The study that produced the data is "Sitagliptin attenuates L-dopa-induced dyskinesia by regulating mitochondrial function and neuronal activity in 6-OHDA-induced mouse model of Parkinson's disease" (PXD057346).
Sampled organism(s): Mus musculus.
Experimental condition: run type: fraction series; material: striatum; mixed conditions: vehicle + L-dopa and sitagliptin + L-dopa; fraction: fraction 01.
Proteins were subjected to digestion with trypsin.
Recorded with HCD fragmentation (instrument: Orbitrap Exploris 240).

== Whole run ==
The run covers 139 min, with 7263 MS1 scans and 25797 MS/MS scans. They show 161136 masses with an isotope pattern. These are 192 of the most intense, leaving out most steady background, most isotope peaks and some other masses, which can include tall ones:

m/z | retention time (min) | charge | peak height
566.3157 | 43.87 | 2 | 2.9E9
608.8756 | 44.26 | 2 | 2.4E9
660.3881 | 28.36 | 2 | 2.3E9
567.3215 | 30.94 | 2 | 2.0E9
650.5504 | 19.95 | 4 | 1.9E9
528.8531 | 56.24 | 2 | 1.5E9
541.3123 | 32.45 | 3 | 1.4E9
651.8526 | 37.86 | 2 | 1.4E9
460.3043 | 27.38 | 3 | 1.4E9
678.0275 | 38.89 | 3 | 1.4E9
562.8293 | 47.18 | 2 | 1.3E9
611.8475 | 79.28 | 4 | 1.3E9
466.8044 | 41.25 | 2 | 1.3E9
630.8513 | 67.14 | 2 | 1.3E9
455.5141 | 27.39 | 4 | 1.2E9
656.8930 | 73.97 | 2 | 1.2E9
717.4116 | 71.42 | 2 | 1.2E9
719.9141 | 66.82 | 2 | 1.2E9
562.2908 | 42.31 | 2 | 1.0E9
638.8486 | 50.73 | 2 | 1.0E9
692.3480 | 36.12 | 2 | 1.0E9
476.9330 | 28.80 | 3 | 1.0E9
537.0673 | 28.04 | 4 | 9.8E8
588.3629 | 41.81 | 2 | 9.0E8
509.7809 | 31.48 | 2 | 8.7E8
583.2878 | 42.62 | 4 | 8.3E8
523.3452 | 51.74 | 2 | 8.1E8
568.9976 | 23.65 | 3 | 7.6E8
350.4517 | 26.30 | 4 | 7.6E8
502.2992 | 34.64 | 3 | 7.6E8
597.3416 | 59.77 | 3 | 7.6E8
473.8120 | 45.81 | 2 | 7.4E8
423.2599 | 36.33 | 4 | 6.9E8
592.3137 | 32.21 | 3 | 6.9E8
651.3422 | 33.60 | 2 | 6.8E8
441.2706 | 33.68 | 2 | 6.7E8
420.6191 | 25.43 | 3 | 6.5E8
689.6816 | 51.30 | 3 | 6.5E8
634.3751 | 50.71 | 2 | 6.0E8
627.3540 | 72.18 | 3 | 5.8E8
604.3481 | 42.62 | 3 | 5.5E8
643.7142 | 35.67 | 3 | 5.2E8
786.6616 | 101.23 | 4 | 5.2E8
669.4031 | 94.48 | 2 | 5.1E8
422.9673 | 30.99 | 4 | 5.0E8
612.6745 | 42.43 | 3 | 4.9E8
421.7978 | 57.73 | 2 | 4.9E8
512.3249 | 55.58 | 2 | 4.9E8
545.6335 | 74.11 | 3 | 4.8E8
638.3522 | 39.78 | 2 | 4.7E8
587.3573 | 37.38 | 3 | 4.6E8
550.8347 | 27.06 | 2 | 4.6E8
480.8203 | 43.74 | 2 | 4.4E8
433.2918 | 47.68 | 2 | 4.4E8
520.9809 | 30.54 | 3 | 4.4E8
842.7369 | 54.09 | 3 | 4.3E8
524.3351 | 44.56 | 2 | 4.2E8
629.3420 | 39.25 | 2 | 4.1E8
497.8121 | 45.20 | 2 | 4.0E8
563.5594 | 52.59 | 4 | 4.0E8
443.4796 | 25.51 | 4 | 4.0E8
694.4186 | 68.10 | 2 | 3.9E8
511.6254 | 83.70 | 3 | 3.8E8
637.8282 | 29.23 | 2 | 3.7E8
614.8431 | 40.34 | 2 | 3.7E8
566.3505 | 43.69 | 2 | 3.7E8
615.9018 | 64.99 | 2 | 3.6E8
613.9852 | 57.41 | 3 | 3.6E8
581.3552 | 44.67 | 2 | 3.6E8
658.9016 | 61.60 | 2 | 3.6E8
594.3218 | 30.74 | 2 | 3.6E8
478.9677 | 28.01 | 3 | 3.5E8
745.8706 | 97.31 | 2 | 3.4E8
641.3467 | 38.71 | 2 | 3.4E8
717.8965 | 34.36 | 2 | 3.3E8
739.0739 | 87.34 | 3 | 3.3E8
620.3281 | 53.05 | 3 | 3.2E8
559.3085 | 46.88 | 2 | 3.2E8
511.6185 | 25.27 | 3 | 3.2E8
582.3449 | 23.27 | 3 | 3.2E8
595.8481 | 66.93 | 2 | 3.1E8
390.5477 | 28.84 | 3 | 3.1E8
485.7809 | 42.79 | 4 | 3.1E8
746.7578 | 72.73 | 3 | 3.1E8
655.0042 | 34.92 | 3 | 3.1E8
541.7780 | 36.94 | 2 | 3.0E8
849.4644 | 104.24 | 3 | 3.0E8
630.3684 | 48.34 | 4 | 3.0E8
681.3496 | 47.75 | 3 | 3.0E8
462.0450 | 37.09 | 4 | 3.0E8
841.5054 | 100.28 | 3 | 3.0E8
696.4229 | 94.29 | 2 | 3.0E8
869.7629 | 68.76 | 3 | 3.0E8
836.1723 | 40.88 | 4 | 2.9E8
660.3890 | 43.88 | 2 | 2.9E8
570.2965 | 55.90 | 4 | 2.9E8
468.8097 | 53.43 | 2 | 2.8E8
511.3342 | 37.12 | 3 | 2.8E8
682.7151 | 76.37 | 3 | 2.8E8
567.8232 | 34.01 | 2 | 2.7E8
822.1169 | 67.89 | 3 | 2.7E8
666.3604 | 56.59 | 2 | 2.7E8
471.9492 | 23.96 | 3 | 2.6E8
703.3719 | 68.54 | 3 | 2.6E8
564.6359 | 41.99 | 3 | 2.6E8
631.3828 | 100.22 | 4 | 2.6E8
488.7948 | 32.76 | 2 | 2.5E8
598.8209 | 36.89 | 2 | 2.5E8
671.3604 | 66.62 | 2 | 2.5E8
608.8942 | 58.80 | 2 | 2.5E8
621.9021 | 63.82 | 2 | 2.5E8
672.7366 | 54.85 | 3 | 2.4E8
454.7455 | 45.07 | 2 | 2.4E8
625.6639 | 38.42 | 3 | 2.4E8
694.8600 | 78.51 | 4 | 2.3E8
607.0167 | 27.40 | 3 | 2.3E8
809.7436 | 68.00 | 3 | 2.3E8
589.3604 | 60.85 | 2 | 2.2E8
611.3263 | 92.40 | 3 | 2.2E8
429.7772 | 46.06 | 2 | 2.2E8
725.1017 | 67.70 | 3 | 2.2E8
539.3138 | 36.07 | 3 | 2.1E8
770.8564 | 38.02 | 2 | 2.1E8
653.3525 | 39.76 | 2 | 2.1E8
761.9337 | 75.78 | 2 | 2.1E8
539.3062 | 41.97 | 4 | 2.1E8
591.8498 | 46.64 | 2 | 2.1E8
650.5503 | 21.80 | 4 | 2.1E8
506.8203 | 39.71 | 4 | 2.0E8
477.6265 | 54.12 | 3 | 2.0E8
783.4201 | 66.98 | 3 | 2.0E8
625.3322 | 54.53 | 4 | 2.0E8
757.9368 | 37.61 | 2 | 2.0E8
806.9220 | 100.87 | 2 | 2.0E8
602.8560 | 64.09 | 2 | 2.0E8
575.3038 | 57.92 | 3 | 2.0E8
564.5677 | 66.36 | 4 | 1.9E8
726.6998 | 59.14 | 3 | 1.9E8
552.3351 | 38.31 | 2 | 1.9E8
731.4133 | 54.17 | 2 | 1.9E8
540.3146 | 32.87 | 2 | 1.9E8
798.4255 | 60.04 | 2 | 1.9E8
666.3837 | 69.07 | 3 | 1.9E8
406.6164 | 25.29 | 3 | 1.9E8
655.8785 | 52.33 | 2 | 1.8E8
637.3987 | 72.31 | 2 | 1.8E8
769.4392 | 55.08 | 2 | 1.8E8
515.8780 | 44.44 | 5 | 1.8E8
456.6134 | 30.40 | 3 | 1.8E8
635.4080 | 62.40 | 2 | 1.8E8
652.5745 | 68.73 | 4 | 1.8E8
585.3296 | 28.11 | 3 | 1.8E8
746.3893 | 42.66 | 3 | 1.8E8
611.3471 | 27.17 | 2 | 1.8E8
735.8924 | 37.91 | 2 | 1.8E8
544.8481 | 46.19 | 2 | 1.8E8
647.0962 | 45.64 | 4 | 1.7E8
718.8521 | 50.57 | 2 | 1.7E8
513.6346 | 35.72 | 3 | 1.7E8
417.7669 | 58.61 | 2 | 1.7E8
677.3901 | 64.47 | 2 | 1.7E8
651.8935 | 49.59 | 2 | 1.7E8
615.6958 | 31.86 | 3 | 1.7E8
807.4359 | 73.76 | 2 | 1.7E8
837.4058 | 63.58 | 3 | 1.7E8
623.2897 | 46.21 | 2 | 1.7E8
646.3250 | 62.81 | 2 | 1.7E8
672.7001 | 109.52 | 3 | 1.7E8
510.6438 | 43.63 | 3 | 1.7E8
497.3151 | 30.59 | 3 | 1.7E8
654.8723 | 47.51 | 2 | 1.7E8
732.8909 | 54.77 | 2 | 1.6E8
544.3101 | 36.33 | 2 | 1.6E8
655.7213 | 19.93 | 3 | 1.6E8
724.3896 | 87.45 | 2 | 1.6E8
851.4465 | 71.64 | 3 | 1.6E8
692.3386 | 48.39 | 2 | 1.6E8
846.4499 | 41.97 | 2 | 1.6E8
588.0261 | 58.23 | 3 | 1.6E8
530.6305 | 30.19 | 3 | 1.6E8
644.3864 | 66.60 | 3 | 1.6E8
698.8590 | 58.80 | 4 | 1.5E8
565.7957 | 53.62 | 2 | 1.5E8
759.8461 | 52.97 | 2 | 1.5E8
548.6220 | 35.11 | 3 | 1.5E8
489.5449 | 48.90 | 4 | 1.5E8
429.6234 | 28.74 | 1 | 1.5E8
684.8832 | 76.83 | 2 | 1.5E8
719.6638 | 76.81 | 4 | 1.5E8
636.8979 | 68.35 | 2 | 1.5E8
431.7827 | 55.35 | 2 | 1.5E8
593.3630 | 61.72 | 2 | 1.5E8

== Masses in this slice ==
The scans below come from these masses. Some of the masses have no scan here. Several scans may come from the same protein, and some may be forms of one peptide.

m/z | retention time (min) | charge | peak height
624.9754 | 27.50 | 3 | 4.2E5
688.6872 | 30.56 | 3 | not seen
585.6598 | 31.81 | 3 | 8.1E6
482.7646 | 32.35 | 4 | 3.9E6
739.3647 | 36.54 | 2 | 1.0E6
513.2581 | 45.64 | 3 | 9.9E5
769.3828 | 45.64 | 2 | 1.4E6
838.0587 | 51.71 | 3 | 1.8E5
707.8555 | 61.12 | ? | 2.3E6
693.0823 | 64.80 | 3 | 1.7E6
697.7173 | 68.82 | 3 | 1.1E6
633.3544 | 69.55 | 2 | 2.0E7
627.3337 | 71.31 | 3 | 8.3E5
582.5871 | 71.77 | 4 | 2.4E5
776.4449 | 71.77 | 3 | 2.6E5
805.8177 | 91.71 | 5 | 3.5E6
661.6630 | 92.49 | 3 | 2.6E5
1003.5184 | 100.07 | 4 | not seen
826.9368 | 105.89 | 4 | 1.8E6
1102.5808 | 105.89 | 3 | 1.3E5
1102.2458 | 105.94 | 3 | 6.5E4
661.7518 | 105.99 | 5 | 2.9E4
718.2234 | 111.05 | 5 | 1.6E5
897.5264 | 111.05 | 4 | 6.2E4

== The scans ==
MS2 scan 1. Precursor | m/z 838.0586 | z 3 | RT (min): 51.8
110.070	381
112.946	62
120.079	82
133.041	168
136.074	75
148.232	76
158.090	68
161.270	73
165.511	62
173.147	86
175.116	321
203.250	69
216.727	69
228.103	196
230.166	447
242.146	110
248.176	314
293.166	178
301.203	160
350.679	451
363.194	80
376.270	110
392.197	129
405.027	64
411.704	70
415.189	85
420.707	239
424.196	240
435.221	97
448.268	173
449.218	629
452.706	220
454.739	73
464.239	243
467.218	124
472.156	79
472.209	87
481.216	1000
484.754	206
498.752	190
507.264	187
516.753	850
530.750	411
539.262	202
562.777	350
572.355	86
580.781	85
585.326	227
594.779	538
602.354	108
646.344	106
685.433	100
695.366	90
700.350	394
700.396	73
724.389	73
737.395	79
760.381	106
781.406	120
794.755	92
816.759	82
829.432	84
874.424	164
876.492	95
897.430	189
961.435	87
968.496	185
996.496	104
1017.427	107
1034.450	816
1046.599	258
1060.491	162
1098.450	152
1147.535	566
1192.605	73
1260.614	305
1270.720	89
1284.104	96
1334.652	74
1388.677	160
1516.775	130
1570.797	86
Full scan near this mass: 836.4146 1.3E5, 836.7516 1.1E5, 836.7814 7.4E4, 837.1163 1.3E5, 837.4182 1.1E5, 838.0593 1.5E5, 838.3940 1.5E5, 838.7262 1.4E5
Identified fragments: 175.116 y1, 363.194 y3, 464.239 y4, 1098.450 y9, 301.203 b1, 448.268 b2, 585.326 b3, 293.166 b3++, 700.350 b4, 350.679 b4++, 424.196 b5++, 452.706 b6++, 481.216 b7++, 1060.491 b8, 530.750 b8++, 594.779 b9++, 158.090 y1-NH3, 646.344 y6-CH4SO, 760.381 y7-CH4SO, 874.424 y8-CH4SO, 1034.450 y9-CH4SO, 1147.535 y10-CH4SO, 1260.614 y11-CH4SO, 1388.677 y12-CH4SO, 415.189 b5-H2O++, 897.430 b7-CH4SO, 472.209 b7-H2O++, 996.496 b8-CH4SO, 110.070 imm H, 120.079 imm F, 133.041 imm C(cam), 230.166 whole tag
Plausible peptides:
* (tmt)-AFHDM(ox)GGVQLIC(cam)NNM(ox)VTSTR, secure, 99%
Source protein: Dual E2 ubiquitin-conjugating enzyme/E3 ubiquitin-protein ligase BIRC6 (Birc6, O88738)

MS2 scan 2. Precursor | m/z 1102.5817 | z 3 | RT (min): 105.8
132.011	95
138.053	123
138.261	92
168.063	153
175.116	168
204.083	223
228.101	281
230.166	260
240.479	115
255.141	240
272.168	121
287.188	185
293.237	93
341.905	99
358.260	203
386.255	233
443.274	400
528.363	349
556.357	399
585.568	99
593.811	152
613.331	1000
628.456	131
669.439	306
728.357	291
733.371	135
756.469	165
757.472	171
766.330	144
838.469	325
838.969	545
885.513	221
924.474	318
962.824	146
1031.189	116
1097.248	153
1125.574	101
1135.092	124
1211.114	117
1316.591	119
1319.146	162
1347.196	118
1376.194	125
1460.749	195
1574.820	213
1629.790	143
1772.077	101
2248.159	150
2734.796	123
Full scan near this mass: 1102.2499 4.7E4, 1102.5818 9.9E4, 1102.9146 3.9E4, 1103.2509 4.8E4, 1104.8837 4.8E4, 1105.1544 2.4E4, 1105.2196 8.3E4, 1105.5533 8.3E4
Identified fragments: 175.116 y1, 272.168 y2, 613.331 y5, 728.357 y6, 924.474 y8, 838.969 y15++, 1125.574 y20++, 1211.114 y22++, 1319.146 y24++, 287.188 b1, 386.255 b2, 443.274 b3, 556.357 b4, 669.439 b5, 756.469 b6, 885.513 b7, 1629.790 b14, 1135.092 b20++, 1347.196 b24++, 1460.749 b26++, 255.141 y2-NH3, 358.260 a2, 528.363 a4, 230.166 whole tag
Plausible peptides:
* (tmt)-GVGIISEGNETVEDIAARLN(deam)IPVN(deam)QVNPR, favoured, 80%
Source protein: Sodium/potassium-transporting ATPase subunit alpha-1 (Atp1a1, Q8VDN2), if the peptide is right

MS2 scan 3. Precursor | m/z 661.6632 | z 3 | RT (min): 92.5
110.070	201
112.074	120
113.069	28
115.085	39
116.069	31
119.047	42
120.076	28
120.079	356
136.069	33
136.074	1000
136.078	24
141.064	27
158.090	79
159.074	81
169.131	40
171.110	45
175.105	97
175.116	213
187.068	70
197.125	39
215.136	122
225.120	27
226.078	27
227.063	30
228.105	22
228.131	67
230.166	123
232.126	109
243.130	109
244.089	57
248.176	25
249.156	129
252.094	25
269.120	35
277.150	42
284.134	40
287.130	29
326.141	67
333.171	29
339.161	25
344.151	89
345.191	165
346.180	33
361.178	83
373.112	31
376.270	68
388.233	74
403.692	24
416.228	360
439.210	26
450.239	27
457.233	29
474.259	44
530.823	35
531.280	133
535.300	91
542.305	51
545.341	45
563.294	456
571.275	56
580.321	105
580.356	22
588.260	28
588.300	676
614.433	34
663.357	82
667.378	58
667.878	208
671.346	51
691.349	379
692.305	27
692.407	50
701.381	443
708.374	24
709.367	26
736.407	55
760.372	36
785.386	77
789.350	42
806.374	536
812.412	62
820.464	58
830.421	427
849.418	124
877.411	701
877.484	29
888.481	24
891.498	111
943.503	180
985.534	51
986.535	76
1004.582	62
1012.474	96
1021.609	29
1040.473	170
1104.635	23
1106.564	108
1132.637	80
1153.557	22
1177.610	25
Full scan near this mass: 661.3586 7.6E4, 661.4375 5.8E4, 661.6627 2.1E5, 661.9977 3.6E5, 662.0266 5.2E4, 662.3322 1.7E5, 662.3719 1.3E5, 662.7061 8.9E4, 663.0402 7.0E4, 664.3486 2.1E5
Identified fragments: 175.116 y1, 361.178 y3, 474.259 y4, 531.280 y5, 588.300 y6, 701.381 y7, 830.421 y8, 943.503 y9, 1106.564 y10, 1177.610 y11, 345.191 b1, 416.228 b2, 563.294 b3, 691.349 b4, 806.374 b5, 877.411 b6, 1040.473 b7, 1153.557 b8, 158.090 y1-NH3, 287.130 y2-NH3, 344.151 y3-NH3, 457.233 y4-NH3, 571.275 y6-NH3, 812.412 y8-H2O, 789.350 b5-NH3, 388.233 a2, 535.300 a3, 663.357 a4, 849.418 a6, 1012.474 a7, 159.074 internal N(deam)A-CO, 171.110 internal LG, 187.068 internal N(deam)A, 215.136 internal LE-CO, 225.120 internal LE-H2O, 228.131 internal LGG, 243.130 internal LE, 244.089 internal QN(deam), 249.156 internal YL-CO, 277.150 internal YL, 120.079 imm F, 136.074 imm Y, 230.166 whole tag
Plausible peptides:
* (tmt)-DAFQN(deam)AYLELGGLGER, secure, 99%
Source protein: Sodium/potassium-transporting ATPase subunit alpha-1 (Atp1a1, Q8VDN2)

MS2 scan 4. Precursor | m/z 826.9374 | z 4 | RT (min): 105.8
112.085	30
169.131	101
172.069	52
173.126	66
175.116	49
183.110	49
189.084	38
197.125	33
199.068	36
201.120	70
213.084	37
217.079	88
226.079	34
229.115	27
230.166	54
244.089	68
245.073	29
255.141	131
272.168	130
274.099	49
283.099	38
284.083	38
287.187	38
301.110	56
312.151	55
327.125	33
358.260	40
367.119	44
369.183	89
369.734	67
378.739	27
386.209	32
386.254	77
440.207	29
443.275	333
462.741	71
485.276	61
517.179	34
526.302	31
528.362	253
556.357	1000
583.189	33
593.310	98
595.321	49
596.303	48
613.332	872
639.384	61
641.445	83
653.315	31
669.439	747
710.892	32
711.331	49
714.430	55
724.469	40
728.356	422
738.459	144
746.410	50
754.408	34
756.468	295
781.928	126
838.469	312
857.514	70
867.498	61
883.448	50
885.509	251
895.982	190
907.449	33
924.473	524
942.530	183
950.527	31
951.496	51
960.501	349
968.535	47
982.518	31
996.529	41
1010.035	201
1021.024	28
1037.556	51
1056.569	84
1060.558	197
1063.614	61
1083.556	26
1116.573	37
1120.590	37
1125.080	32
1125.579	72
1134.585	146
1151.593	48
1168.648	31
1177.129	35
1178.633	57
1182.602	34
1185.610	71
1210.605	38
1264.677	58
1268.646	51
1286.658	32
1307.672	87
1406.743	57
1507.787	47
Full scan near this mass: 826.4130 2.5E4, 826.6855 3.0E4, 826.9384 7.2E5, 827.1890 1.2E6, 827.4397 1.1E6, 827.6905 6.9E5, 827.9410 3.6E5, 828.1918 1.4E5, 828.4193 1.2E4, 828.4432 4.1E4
Identified fragments: 175.116 y1, 272.168 y2, 386.209 y3, 485.276 y4, 613.332 y5, 728.356 y6, 924.473 y8, 462.741 y8++, 1037.556 y9, 1151.593 y10, 1264.677 y11, 710.892 y12++, 746.410 y13++, 781.928 y14++, 838.469 y15++, 895.982 y16++, 960.501 y17++, 1010.035 y18++, 1060.558 y19++, 1125.080 y20++, 1210.605 y22++, 287.187 b1, 386.254 b2, 443.275 b3, 556.357 b4, 669.439 b5, 756.468 b6, 885.509 b7, 942.530 b8, 1056.569 b9, 1185.610 b10, 1286.658 b11, 1021.024 b18++, 1134.585 b20++, 255.141 y2-NH3, 369.183 y3-NH3, 596.303 y5-NH3, 711.331 y6-NH3, 907.449 y8-NH3, 951.496 y17-H2O++, 1116.573 y20-NH3++, 738.459 b6-H2O, 867.498 b7-H2O, 1268.646 b11-H2O, 1125.579 b20-H2O++, 358.260 a2, 528.362 a4, 641.445 a5, 857.514 a7, 169.131 internal PV-CO, 172.069 internal GN, 173.126 internal IS-CO, 183.110 internal IS-H2O, 189.084 internal SE-CO, 197.125 internal PV, 199.068 internal SE-H2O, 201.120 internal IS, 217.079 internal SE, 226.079 internal NE-H2O, 229.115 internal VE, 244.089 internal NE, 245.073 internal ED, 274.099 internal SEG, 283.099 internal EGN-H2O, 301.110 internal EGN, 312.151 internal PVN(deam), 440.207 internal PVN(deam)Q, 653.315 internal PVN(deam)QVN, 112.085 imm R-NH3, 230.166 whole tag
Plausible peptides:
* (tmt)-GVGIISEGNETVEDIAARLNIPVN(deam)QVNPR, secure, 99%
Source protein: Sodium/potassium-transporting ATPase subunit alpha-1 (Atp1a1, Q8VDN2)

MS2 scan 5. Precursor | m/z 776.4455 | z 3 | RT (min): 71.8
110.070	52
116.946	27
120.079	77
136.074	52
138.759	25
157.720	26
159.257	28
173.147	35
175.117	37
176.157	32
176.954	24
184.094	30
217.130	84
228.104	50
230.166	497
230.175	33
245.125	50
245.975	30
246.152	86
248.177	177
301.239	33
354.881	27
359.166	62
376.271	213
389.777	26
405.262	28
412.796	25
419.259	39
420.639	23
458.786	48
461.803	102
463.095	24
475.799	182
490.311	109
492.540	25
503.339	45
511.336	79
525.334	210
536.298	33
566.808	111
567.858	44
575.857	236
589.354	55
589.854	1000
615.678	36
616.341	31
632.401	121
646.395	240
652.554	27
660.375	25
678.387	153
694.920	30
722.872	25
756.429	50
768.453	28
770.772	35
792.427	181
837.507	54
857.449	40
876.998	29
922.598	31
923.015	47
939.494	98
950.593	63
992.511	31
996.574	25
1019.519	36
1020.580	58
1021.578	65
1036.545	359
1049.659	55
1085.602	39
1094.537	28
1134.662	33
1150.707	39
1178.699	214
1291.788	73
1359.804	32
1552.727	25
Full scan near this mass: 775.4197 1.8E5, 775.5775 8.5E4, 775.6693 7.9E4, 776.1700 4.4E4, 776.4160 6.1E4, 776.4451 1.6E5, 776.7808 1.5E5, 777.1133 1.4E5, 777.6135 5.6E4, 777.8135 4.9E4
Identified fragments: 376.271 y1, 490.311 y2, 678.387 y4, 792.427 y5, 939.494 y6, 1036.545 y7, 837.507 b3, 419.259 b3++, 950.593 b4, 475.799 b4++, 1049.659 b5, 525.334 b5++, 1178.699 b6, 589.854 b6++, 1291.788 b7, 646.395 b7++, 694.920 b8++, 768.453 b9++, 660.375 y4-H2O, 1019.519 y7-NH3, 566.808 y8-NH3++, 922.598 a4, 1150.707 a6, 770.772 p-NH3+++, 217.130 internal PF-CO, 245.125 internal PF, 359.166 internal PFN, 120.079 imm F, 136.074 imm Y, 230.166 whole tag
Plausible peptides:
* (tmt)-YSK(tmt)IVEIPFNSTNK(tmt), secure, 99%
Source protein: Sodium/potassium-transporting ATPase subunit alpha-1 (Atp1a1, Q8VDN2)

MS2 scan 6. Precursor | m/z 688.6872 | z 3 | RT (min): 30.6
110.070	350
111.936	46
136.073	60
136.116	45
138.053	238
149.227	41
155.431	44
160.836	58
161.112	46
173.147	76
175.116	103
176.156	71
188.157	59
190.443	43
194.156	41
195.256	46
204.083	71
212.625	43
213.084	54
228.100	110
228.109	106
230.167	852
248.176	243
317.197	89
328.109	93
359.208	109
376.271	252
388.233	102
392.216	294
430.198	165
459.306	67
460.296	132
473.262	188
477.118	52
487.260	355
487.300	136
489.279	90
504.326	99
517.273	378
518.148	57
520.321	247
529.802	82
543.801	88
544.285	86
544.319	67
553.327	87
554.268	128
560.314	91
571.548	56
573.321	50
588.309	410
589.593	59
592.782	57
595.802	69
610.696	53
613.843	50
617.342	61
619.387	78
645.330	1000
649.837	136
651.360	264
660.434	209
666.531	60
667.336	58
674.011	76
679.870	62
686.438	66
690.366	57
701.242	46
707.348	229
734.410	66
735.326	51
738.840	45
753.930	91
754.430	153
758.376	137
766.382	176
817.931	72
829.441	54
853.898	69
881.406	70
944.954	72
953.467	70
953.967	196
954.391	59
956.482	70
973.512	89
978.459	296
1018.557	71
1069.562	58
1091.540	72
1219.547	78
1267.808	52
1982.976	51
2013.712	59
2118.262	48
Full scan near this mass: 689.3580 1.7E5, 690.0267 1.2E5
Identified fragments: 376.271 y1, 520.321 y3, 651.360 y4, 766.382 y5, 881.406 y6, 978.459 y7, 1091.540 y8, 817.931 y11++, 430.198 b4, 973.512 b7, 487.260 b7++, 543.801 b8++, 649.837 b10++, 707.348 b11++, 956.482 b7-NH3, 1069.562 b8-NH3, 328.109 internal PDD, 544.319 internal K(tmt)GE, 230.167 whole tag
Plausible peptides:
* TRGDK(tmt)GEIPDDMGSK(tmt), secure, 99%
Source protein: Disks large homolog 1 (Dlg1, Q811D0)

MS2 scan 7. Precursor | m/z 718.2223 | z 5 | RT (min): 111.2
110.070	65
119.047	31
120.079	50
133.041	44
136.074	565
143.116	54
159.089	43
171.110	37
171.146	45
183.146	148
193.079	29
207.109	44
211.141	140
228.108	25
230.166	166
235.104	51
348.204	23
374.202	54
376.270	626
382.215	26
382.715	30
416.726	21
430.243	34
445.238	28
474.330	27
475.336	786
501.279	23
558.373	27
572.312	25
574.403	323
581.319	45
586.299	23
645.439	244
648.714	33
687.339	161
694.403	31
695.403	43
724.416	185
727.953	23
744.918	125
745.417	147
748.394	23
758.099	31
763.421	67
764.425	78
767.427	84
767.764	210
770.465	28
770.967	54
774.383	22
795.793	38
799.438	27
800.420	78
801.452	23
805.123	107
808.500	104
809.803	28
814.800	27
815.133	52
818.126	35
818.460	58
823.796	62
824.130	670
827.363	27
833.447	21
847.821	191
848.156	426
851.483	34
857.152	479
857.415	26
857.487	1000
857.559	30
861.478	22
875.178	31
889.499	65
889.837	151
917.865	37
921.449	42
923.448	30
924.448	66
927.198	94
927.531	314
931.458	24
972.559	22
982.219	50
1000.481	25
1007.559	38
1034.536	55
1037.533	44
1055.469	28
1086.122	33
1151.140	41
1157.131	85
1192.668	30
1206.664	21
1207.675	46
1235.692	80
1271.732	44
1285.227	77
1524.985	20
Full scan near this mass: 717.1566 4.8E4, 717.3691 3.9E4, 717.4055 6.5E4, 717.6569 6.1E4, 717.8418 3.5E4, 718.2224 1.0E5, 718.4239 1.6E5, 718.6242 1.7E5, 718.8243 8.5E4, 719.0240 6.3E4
Identified fragments: 376.270 y1, 475.336 y2, 574.403 y3, 645.439 y4, 808.500 y5, 430.243 b2, 501.279 b3, 572.312 b4, 687.339 b5, 800.420 b6, 931.458 b7, 744.918 b10++, 1086.122 b14++, 724.416 b14+++, 767.427 b15+++, 805.123 b16+++, 1235.692 b17++, 824.130 b17+++, 1285.227 b18++, 857.152 b18+++, 889.499 b19+++, 927.198 b20+++, 1000.481 b8-H2O, 143.116 internal LG-CO, 171.110 internal LG, 183.146 internal PL-CO, 207.109 internal YA-CO, 211.141 internal PL, 235.104 internal YA, 374.202 internal PLY, 445.238 internal LMSL, 558.373 internal SLK(tmt), 136.074 imm Y, 230.166 whole tag, 745.417 b10++ M+1, 767.764 b15+++ M+1, 857.487 b18+++ M+1, 889.837 b19+++ M+1
Plausible peptides:
* (tmt)-AEAADLMSLK(tmt)PK(tmt)LDELGVPLYAVVK(tmt), secure, 99%
Source protein: Peroxiredoxin-like 2A (Prxl2a, Q9CYH2)

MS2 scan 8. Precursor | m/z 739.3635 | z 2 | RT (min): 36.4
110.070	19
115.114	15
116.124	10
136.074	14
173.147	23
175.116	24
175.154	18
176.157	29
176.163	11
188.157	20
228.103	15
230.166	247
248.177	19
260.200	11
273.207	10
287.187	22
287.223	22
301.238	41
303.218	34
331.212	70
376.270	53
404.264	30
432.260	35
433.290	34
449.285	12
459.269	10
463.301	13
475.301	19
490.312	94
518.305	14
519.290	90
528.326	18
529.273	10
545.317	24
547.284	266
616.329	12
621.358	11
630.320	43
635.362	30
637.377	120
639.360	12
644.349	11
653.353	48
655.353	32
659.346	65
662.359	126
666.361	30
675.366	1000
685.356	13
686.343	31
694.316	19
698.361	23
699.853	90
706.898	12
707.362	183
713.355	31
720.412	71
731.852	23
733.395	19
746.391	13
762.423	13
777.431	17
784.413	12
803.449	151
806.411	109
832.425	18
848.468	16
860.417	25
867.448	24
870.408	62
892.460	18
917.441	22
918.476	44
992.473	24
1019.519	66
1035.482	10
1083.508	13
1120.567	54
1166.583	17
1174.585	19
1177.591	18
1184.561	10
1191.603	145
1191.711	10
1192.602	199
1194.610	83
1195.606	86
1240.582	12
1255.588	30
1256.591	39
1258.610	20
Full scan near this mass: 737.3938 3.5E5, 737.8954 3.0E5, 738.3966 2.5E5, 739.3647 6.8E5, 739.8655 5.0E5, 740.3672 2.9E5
Identified fragments: 376.270 y1, 433.290 y2, 490.312 y3, 637.377 y4, 784.413 y5, 331.212 b1, 432.260 b2, 547.284 b3, 694.316 b4, 720.412 y5-CH4SO, 867.448 y6-CH4SO, 529.273 b3-H2O, 630.320 b4-CH4SO, 303.218 a1, 404.264 a2, 519.290 a3, 707.362 p-CH4SO++, 230.166 whole tag
Plausible peptides:
* (tmt)-TTDM(ox)M(ox)FGGK(tmt), secure, 99%
Source protein: Putative adenosylhomocysteinase 3 (Ahcyl2, Q68FL4)

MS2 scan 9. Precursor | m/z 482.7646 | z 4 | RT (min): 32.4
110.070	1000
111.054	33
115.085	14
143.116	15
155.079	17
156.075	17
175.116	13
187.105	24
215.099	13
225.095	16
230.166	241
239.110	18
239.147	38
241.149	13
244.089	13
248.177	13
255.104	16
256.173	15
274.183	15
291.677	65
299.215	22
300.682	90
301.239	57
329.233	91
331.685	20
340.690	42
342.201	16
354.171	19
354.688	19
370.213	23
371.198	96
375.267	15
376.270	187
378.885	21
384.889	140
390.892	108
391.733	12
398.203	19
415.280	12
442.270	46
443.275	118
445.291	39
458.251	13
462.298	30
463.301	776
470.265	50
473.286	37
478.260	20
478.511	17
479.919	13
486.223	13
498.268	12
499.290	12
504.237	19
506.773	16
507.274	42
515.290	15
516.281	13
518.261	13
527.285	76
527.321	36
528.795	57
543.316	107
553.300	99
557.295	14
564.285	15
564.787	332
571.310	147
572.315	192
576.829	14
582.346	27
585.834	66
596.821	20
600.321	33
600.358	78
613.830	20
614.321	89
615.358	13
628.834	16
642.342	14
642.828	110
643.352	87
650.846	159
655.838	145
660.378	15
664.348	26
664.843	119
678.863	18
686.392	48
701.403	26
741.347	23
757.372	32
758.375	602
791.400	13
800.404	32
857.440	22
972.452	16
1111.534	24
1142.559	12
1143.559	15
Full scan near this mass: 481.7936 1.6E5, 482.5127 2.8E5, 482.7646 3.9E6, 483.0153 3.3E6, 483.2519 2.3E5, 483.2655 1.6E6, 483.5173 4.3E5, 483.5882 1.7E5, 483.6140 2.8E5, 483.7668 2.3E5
Identified fragments: 376.270 y1, 463.301 y2, 600.358 y3, 300.682 y3++, 701.403 y4, 458.251 y6++, 585.834 y8++, 390.892 y8+++, 678.863 y10++, 800.404 y12++, 329.233 b1, 443.275 b2, 572.315 b3, 643.352 b4, 758.375 b5, 857.440 b6, 507.274 b7++, 564.787 b8++, 614.321 b9++, 664.843 b10++, 518.261 b12+++, 445.291 y2-H2O, 582.346 y3-H2O, 291.677 y3-H2O++, 342.201 y4-H2O++, 391.733 y5-H2O++, 576.829 y8-H2O++, 791.400 y12-H2O++, 741.347 b5-NH3, 498.268 b7-H2O++, 1111.534 b8-NH3, 655.838 b10-H2O++, 301.239 a1, 415.280 a2, 615.358 a4, 478.260 p-H2O++++, 478.511 p-NH3++++, 187.105 internal DV-CO, 215.099 internal DV, 225.095 internal HS, 239.110 internal TH, 244.089 internal NE, 256.173 internal VR, 371.198 internal DVR, 470.265 internal VRDV, 486.223 internal DVRD, 110.070 imm H, 230.166 whole tag
Plausible peptides:
* (tmt)-VNEADVRDVTHSK(tmt), secure, 99%
Source protein: Disks large homolog 1 (Dlg1, Q811D0)

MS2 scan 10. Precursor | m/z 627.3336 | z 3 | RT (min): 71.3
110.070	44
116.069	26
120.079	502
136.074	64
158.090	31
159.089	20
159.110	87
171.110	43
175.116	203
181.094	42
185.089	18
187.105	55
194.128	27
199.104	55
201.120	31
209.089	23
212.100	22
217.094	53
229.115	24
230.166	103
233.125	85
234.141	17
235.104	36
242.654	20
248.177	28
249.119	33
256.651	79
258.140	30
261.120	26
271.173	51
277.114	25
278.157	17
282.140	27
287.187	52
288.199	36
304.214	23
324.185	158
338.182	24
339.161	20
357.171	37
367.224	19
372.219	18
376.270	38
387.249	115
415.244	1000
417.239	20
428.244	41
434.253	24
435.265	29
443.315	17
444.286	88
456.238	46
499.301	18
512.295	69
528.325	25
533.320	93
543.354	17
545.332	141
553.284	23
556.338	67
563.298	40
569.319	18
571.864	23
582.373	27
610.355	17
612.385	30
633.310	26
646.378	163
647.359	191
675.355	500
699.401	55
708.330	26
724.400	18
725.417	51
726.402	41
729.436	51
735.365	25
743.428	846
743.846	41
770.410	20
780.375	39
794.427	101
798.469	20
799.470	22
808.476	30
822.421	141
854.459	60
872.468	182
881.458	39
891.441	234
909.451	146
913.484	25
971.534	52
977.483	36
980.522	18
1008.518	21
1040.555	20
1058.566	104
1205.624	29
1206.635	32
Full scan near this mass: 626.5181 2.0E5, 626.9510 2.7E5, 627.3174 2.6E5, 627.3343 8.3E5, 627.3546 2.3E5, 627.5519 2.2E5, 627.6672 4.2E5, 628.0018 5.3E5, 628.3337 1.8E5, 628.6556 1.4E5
Identified fragments: 175.116 y1, 288.199 y2, 444.286 y4, 545.332 y5, 646.378 y6, 743.428 y7, 372.219 y7++, 872.468 y8, 971.534 y9, 1058.566 y10, 1205.624 y11, 287.187 b1, 415.244 b2, 512.295 b3, 675.355 b4, 822.421 b5, 909.451 b6, 1008.518 b7, 158.090 y1-NH3, 271.173 y2-NH3, 725.417 y7-H2O, 726.402 y7-NH3, 854.459 y8-H2O, 1040.555 y10-H2O, 891.441 b6-H2O, 387.249 a2, 647.359 a4, 794.427 a5, 881.458 a6, 980.522 a7, 159.110 internal SV-CO, 171.110 internal PT-CO, 181.094 internal PT-H2O, 187.105 internal SV, 199.104 internal PT, 201.120 internal VE-CO, 217.094 internal FS-H2O, 229.115 internal VE, 233.125 internal PY-CO, 235.104 internal FS, 258.140 internal TGV, 261.120 internal PY, 357.171 internal PTTG, 456.238 internal PTTGV, 569.319 internal PTTGVI, 120.079 imm F, 136.074 imm Y, 230.166 whole tag, 1206.635 y11 M+1
Plausible peptides:
* (tmt)-GQPYFSVEPTTGVIR, secure, 99%
Source protein: Cadherin 19, type 2 (Cdh19, E9Q3A7)

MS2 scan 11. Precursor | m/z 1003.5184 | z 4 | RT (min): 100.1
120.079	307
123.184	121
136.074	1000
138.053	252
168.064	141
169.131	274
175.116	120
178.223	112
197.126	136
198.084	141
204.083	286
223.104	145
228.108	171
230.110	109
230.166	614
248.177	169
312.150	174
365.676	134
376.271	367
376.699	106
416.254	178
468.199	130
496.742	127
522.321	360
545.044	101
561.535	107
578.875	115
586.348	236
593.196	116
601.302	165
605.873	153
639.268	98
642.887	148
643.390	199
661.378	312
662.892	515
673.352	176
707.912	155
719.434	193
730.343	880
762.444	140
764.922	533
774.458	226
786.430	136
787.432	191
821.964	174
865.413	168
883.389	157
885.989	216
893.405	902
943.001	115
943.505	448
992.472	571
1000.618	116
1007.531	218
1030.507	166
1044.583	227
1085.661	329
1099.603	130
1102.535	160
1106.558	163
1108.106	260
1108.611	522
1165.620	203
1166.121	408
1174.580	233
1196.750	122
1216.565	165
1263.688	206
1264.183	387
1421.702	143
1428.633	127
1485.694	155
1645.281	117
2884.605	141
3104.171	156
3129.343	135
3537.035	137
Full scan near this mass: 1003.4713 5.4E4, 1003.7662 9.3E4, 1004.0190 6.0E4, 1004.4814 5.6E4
Identified fragments: 376.271 y1, 661.378 y4, 774.458 y5, 1000.618 y7, 1196.750 y9, 1108.106 y17++, 1165.620 y18++, 1263.688 y20++, 601.302 b4, 730.343 b5, 893.405 b6, 992.472 b7, 586.348 y3-H2O, 1099.603 y17-NH3++, 1174.580 b9-H2O, 865.413 a6, 312.150 internal PVN(deam), 136.074 imm Y, 230.166 whole tag, 1108.611 y17++ M+1, 1166.121 y18++ M+1, 1264.183 y20++ M+1
Plausible peptides:
* (tmt)-GGQEEYVLSYEPVN(deam)QQEVNYTRPVIILGPMK(tmt) at M+1, uncertain, 55%
* (tmt)-GGQEEYVLSYEPVNQQ(deam)EVNYTRPVIILGPMK(tmt) at M+1, outside chance, 30%
Source protein: a variant or close relative of Disks large homolog 1 (Dlg1, Q811D0)

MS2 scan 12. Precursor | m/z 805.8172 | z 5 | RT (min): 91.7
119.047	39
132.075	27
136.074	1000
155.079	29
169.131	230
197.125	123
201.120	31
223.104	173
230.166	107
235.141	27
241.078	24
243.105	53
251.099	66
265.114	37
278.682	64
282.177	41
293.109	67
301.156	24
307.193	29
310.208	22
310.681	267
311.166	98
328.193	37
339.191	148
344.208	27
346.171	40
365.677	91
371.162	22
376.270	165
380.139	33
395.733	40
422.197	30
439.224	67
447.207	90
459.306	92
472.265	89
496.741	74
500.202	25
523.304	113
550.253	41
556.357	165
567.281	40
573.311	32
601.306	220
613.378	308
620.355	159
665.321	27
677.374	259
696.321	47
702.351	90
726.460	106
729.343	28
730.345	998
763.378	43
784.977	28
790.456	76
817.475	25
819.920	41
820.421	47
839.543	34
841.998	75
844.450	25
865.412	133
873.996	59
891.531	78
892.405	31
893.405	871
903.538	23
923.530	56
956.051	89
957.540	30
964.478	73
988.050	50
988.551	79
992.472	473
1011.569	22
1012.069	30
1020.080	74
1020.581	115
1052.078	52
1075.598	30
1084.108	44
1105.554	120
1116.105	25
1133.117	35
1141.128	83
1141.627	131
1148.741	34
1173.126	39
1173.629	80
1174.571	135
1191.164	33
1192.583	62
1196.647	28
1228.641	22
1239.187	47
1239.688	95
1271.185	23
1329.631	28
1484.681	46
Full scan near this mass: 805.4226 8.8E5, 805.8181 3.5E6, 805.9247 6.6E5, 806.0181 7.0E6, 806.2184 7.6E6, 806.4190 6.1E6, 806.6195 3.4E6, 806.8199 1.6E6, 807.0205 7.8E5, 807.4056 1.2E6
Identified fragments: 376.270 y1, 523.304 y2, 620.355 y3, 310.681 y3++, 677.374 y4, 339.191 y4++, 790.456 y5, 395.733 y5++, 903.538 y6, 873.996 y13++, 923.530 y14++, 988.050 y15++, 1052.078 y16++, 1116.105 y17++, 1173.126 y18++, 1271.185 y20++, 344.208 b2, 472.265 b3, 601.306 b4, 730.345 b5, 893.405 b6, 992.472 b7, 1105.554 b8, 1192.583 b9, 1484.681 b11, 459.306 y2-CH4SO, 556.357 y3-CH4SO, 278.682 y3-CH4SO++, 613.378 y4-CH4SO, 307.193 y4-CH4SO++, 726.460 y5-CH4SO, 839.543 y6-CH4SO, 1148.741 y9-CH4SO, 841.998 y13-CH4SO++, 891.531 y14-CH4SO++, 956.051 y15-CH4SO++, 1020.080 y16-CH4SO++, 1084.108 y17-CH4SO++, 1141.128 y18-CH4SO++, 1239.187 y20-CH4SO++, 1174.571 b9-H2O, 573.311 a4, 702.351 a5, 865.412 a6, 964.478 a7, 155.079 internal GP, 169.131 internal PV-CO, 197.125 internal PV, 201.120 internal LS, 223.104 internal SY-CO, 243.105 internal NQ, 251.099 internal SY, 265.114 internal YT, 293.109 internal EY, 310.208 internal PVI, 311.166 internal PVN, 371.162 internal NQQ, 380.139 internal SYE, 439.224 internal PVNQ, 500.202 internal NQQE, 567.281 internal PVNQQ, 696.321 internal PVNQQE, 136.074 imm Y, 230.166 whole tag, 988.551 y15++ M+1, 1020.581 y16-CH4SO++ M+1, 1141.627 y18-CH4SO++ M+1, 1173.629 y18++ M+1, 1239.688 y20-CH4SO++ M+1
Plausible peptides:
* (tmt)-GGQEEYVLSYEPVNQQEVNYTRPVIILGPM(ox)K(tmt), secure, 99%
Source protein: a variant or close relative of Disks large homolog 1 (Dlg1, Q811D0)

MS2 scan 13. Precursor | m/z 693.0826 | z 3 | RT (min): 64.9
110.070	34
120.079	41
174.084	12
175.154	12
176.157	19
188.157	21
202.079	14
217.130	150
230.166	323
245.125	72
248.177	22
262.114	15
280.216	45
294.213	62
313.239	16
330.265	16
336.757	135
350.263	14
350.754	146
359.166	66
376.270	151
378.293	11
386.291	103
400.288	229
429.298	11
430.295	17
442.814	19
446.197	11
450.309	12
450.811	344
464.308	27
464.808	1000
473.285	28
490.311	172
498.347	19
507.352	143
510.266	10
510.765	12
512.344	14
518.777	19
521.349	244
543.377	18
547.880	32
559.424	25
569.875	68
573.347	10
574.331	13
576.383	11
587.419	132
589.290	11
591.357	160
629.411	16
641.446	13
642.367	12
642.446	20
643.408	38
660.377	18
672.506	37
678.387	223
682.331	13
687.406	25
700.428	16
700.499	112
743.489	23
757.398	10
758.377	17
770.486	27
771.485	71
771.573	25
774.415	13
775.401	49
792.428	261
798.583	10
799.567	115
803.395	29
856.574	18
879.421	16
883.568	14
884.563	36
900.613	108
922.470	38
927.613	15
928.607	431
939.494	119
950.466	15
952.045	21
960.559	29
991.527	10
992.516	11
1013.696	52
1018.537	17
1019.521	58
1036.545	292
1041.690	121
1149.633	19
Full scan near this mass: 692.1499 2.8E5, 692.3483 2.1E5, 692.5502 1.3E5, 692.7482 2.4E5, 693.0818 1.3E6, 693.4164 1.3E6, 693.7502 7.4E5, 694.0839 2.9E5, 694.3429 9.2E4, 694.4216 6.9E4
Compared with scan 5, this peptide measures about 250.09 Da lighter. Recurring here: scan 5's y1, y2, y4, y5, y6 and y7. Shifted by that mass, divided by the ion's charge: scan 5's b3 to 587.419 (b1 here), b3++ to 294.213 (b1++ here), b4 to 700.499 (b2 here), b4++ to 350.754 (b2++ here), b5 to 799.567 (b3 here).
Identified fragments: 376.270 y1, 490.311 y2, 591.357 y3, 678.387 y4, 792.428 y5, 939.494 y6, 1036.545 y7, 518.777 y7++, 1149.633 y8, 587.419 b1, 294.213 b1++, 700.499 b2, 350.754 b2++, 799.567 b3, 400.288 b3++, 928.607 b4, 464.808 b4++, 1041.690 b5, 521.349 b5++, 569.875 b6++, 643.408 b7++, 700.428 b8++, 473.285 y2-NH3, 573.347 y3-H2O, 574.331 y3-NH3, 660.377 y4-H2O, 774.415 y5-H2O, 775.401 y5-NH3, 922.470 y6-NH3, 1018.537 y7-H2O, 1019.521 y7-NH3, 510.266 y7-NH3++, 512.344 b5-H2O++, 559.424 a1, 672.506 a2, 771.573 a3, 900.613 a4, 1013.696 a5, 687.406 p-NH3+++, 174.084 internal NS-CO, 202.079 internal NS, 217.130 internal PF-CO, 245.125 internal PF, 262.114 internal FN, 359.166 internal PFN, 446.197 internal PFNS, 120.079 imm F, 230.166 whole tag, 510.765 y7-NH3++ M+1
Plausible peptides:
* (tmt)-K(tmt)IVEIPFNSTNK(tmt), secure, 99%
Source protein: Sodium/potassium-transporting ATPase subunit alpha-1 (Atp1a1, Q8VDN2)

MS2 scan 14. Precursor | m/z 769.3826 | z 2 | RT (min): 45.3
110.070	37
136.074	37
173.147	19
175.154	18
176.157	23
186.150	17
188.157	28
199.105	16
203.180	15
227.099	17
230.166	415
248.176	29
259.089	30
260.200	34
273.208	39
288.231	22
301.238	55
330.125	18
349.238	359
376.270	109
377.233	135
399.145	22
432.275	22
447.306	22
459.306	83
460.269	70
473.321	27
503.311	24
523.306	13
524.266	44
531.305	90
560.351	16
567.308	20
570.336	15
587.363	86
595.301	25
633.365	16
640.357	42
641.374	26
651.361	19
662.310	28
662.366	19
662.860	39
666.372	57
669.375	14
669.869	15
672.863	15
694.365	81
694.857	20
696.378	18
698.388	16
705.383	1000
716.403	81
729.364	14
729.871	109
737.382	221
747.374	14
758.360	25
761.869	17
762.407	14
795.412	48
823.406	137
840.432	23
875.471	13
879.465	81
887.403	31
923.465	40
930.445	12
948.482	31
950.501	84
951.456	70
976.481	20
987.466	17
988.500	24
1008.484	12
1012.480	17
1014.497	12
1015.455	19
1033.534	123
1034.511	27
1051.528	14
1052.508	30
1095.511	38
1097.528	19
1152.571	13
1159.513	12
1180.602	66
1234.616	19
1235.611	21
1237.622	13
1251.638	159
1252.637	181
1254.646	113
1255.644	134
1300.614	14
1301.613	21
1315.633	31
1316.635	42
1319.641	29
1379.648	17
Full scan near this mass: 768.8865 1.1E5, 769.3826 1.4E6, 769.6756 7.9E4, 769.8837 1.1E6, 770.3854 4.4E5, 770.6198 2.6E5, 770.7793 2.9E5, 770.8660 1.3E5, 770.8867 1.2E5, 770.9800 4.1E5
Identified fragments: 376.270 y1, 523.306 y2, 651.361 y3, 1014.497 y6, 377.233 b1, 524.266 b2, 595.301 b3, 758.360 b4, 887.403 b5, 1015.455 b6, 459.306 y2-CH4SO, 587.363 y3-CH4SO, 716.403 y4-CH4SO, 879.465 y5-CH4SO, 950.501 y6-CH4SO, 1097.528 y7-CH4SO, 460.269 b2-CH4SO, 531.305 b3-CH4SO, 694.365 b4-CH4SO, 823.406 b5-CH4SO, 349.238 a1, 567.308 a3, 987.466 a6, 737.382 p-CH4SO++, 136.074 imm Y, 230.166 whole tag
Plausible peptides:
* (tmt)-FM(ox)AYEQM(ox)K(tmt), probable, 90%
Source protein: Mitochondrial adenyl nucleotide antiporter SLC25A25 (Slc25a25, A2ASZ8)

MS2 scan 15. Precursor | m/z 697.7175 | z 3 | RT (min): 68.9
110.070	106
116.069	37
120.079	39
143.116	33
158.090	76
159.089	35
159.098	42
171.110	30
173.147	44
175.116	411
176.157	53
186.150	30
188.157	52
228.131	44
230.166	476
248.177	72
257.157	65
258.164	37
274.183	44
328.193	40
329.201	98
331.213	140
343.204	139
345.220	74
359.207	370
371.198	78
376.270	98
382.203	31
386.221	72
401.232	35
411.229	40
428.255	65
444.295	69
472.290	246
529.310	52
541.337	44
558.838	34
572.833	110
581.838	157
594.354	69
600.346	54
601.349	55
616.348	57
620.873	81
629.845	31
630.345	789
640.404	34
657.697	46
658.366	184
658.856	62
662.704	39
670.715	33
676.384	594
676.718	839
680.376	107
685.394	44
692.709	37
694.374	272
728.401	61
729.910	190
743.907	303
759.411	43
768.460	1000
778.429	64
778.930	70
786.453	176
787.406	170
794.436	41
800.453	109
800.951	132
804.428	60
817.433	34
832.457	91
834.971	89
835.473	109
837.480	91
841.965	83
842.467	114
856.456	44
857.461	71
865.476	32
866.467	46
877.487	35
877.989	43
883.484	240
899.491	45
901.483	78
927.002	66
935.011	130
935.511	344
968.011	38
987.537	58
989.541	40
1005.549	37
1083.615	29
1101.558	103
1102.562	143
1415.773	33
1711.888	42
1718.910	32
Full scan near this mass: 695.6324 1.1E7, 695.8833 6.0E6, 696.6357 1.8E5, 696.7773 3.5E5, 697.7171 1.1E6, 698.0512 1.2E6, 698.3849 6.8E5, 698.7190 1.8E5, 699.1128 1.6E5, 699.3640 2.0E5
Identified fragments: 175.116 y1, 274.183 y2, 345.220 y3, 832.457 y8, 359.207 b1, 472.290 b2, 658.366 b3, 787.406 b4, 572.833 b5++, 630.345 b6++, 658.856 b7++, 694.374 b8++, 743.907 b9++, 800.453 b10++, 158.090 y1-NH3, 257.157 y2-NH3, 328.193 y3-NH3, 428.255 y4-CH4SO, 541.337 y5-CH4SO, 640.404 y6-CH4SO, 768.460 y8-CH4SO, 883.484 y9-CH4SO, 1415.773 y11-H2O, 331.213 a1, 444.295 a2, 759.411 a4, 676.384 p-CH4SO+++, 228.131 internal GAV, 159.089 imm W, 230.166 whole tag, 676.718 p-CH4SO+++ M+1, 800.951 b10++ M+1
Plausible peptides:
* (tmt)-ELWEK(tmt)N(deam)GAVIM(ox)AVR, secure, 99%
Source protein: Peroxiredoxin-like 2A (Prxl2a, Q9CYH2)

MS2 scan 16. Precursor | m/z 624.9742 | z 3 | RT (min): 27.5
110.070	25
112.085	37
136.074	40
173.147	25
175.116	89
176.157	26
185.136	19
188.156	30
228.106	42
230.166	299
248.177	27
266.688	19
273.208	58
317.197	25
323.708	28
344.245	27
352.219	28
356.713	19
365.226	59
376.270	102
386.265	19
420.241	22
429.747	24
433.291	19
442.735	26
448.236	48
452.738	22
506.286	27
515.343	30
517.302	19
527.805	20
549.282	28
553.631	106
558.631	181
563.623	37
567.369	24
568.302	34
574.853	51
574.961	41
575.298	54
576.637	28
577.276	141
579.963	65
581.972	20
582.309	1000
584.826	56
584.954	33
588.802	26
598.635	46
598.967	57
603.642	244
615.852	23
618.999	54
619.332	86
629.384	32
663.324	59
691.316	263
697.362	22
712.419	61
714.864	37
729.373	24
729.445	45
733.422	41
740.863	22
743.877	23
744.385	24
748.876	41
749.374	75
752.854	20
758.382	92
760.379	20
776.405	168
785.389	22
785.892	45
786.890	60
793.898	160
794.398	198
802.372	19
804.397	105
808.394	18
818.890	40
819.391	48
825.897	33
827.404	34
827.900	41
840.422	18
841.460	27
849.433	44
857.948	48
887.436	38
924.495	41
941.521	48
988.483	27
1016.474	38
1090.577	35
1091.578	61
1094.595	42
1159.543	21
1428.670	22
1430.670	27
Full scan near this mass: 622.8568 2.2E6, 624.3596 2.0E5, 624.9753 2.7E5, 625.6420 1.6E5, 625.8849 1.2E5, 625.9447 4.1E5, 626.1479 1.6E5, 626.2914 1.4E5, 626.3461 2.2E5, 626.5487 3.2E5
Identified fragments: 175.116 y1, 266.688 y2++, 323.708 y3++, 317.197 b1, 448.236 b2, 577.276 b3, 691.316 b4, 804.397 b5, 515.343 y2-NH3, 629.384 y3-NH3, 729.445 y4-CH4SO, 452.738 y5-H2O++, 887.436 b6-CH4SO, 1016.474 b7-CH4SO, 420.241 a2, 549.282 a3, 663.324 a4, 776.405 a5, 603.642 p-CH4SO+++, 112.085 imm R-NH3, 230.166 whole tag
Plausible peptides:
* (tmt)-SMENIM(ox)EM(ox)NK(tmt)R, probable, 90%
Source protein: Disks large homolog 1 (Dlg1, Q811D0)

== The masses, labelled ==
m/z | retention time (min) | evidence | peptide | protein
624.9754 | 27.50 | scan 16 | (tmt)-SMENIM(ox)EM(ox)NK(tmt)R | Dlg1
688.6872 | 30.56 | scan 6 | TRGDK(tmt)GEIPDDMGSK(tmt) | Dlg1
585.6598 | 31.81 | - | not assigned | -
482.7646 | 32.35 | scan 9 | (tmt)-VNEADVRDVTHSK(tmt) | Dlg1
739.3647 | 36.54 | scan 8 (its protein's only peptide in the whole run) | (tmt)-TTDM(ox)M(ox)FGGK(tmt) | Ahcyl2 (rests on one peptide)
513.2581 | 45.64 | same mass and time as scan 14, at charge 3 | (tmt)-FM(ox)AYEQM(ox)K(tmt) | Slc25a25
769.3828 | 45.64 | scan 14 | (tmt)-FM(ox)AYEQM(ox)K(tmt) | Slc25a25
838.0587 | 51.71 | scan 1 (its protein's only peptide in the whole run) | (tmt)-AFHDM(ox)GGVQLIC(cam)NNM(ox)VTSTR | Birc6 (rests on one peptide)
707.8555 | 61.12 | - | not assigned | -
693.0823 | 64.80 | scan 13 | (tmt)-K(tmt)IVEIPFNSTNK(tmt) | Atp1a1
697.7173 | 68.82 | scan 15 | (tmt)-ELWEK(tmt)N(deam)GAVIM(ox)AVR | Prxl2a
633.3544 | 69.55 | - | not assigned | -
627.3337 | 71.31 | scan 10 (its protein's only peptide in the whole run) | (tmt)-GQPYFSVEPTTGVIR | Cdh19 (rests on one peptide)
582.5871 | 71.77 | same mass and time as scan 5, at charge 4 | (tmt)-YSK(tmt)IVEIPFNSTNK(tmt) | Atp1a1
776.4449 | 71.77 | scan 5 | (tmt)-YSK(tmt)IVEIPFNSTNK(tmt) | Atp1a1
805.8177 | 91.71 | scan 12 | (tmt)-GGQEEYVLSYEPVNQQEVNYTRPVIILGPM(ox)K(tmt) | a variant or close relative of Dlg1
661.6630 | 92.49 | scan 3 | (tmt)-DAFQN(deam)AYLELGGLGER | Atp1a1
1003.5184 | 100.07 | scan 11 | (tmt)-GGQEEYVLSYEPVN(deam)QQEVNYTRPVIILGPMK(tmt) at M+1 (uncertain) | a variant or close relative of Dlg1
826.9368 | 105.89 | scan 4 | (tmt)-GVGIISEGNETVEDIAARLNIPVN(deam)QVNPR | Atp1a1
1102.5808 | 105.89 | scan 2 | (tmt)-GVGIISEGNETVEDIAARLN(deam)IPVN(deam)QVNPR (uncertain) | Atp1a1, if the peptide is right
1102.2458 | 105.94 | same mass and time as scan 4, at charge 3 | (tmt)-GVGIISEGNETVEDIAARLNIPVN(deam)QVNPR | Atp1a1
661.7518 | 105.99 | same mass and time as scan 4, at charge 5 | (tmt)-GVGIISEGNETVEDIAARLNIPVN(deam)QVNPR | Atp1a1
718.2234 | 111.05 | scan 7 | (tmt)-AEAADLMSLK(tmt)PK(tmt)LDELGVPLYAVVK(tmt) | Prxl2a
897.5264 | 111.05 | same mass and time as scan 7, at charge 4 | (tmt)-AEAADLMSLK(tmt)PK(tmt)LDELGVPLYAVVK(tmt) | Prxl2a

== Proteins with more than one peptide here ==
- Scans 3, 4, 5 and 13: 4 peptides of Sodium/potassium-transporting ATPase subunit alpha-1 (Atp1a1, Q8VDN2). These scans cover residues 474-487, 536-551 and 630-658 of its 1023 residues. Scan 2 may belong here too.
- Scans 6, 9, 11, 12 and 16: 4 peptides of Disks large homolog 1 (Dlg1, Q811D0) or of its close relatives.
- Scans 7 and 15: 2 peptides of Peroxiredoxin-like 2A (Prxl2a, Q9CYH2). These scans cover residues 57-70 and 79-103 of its 218 residues.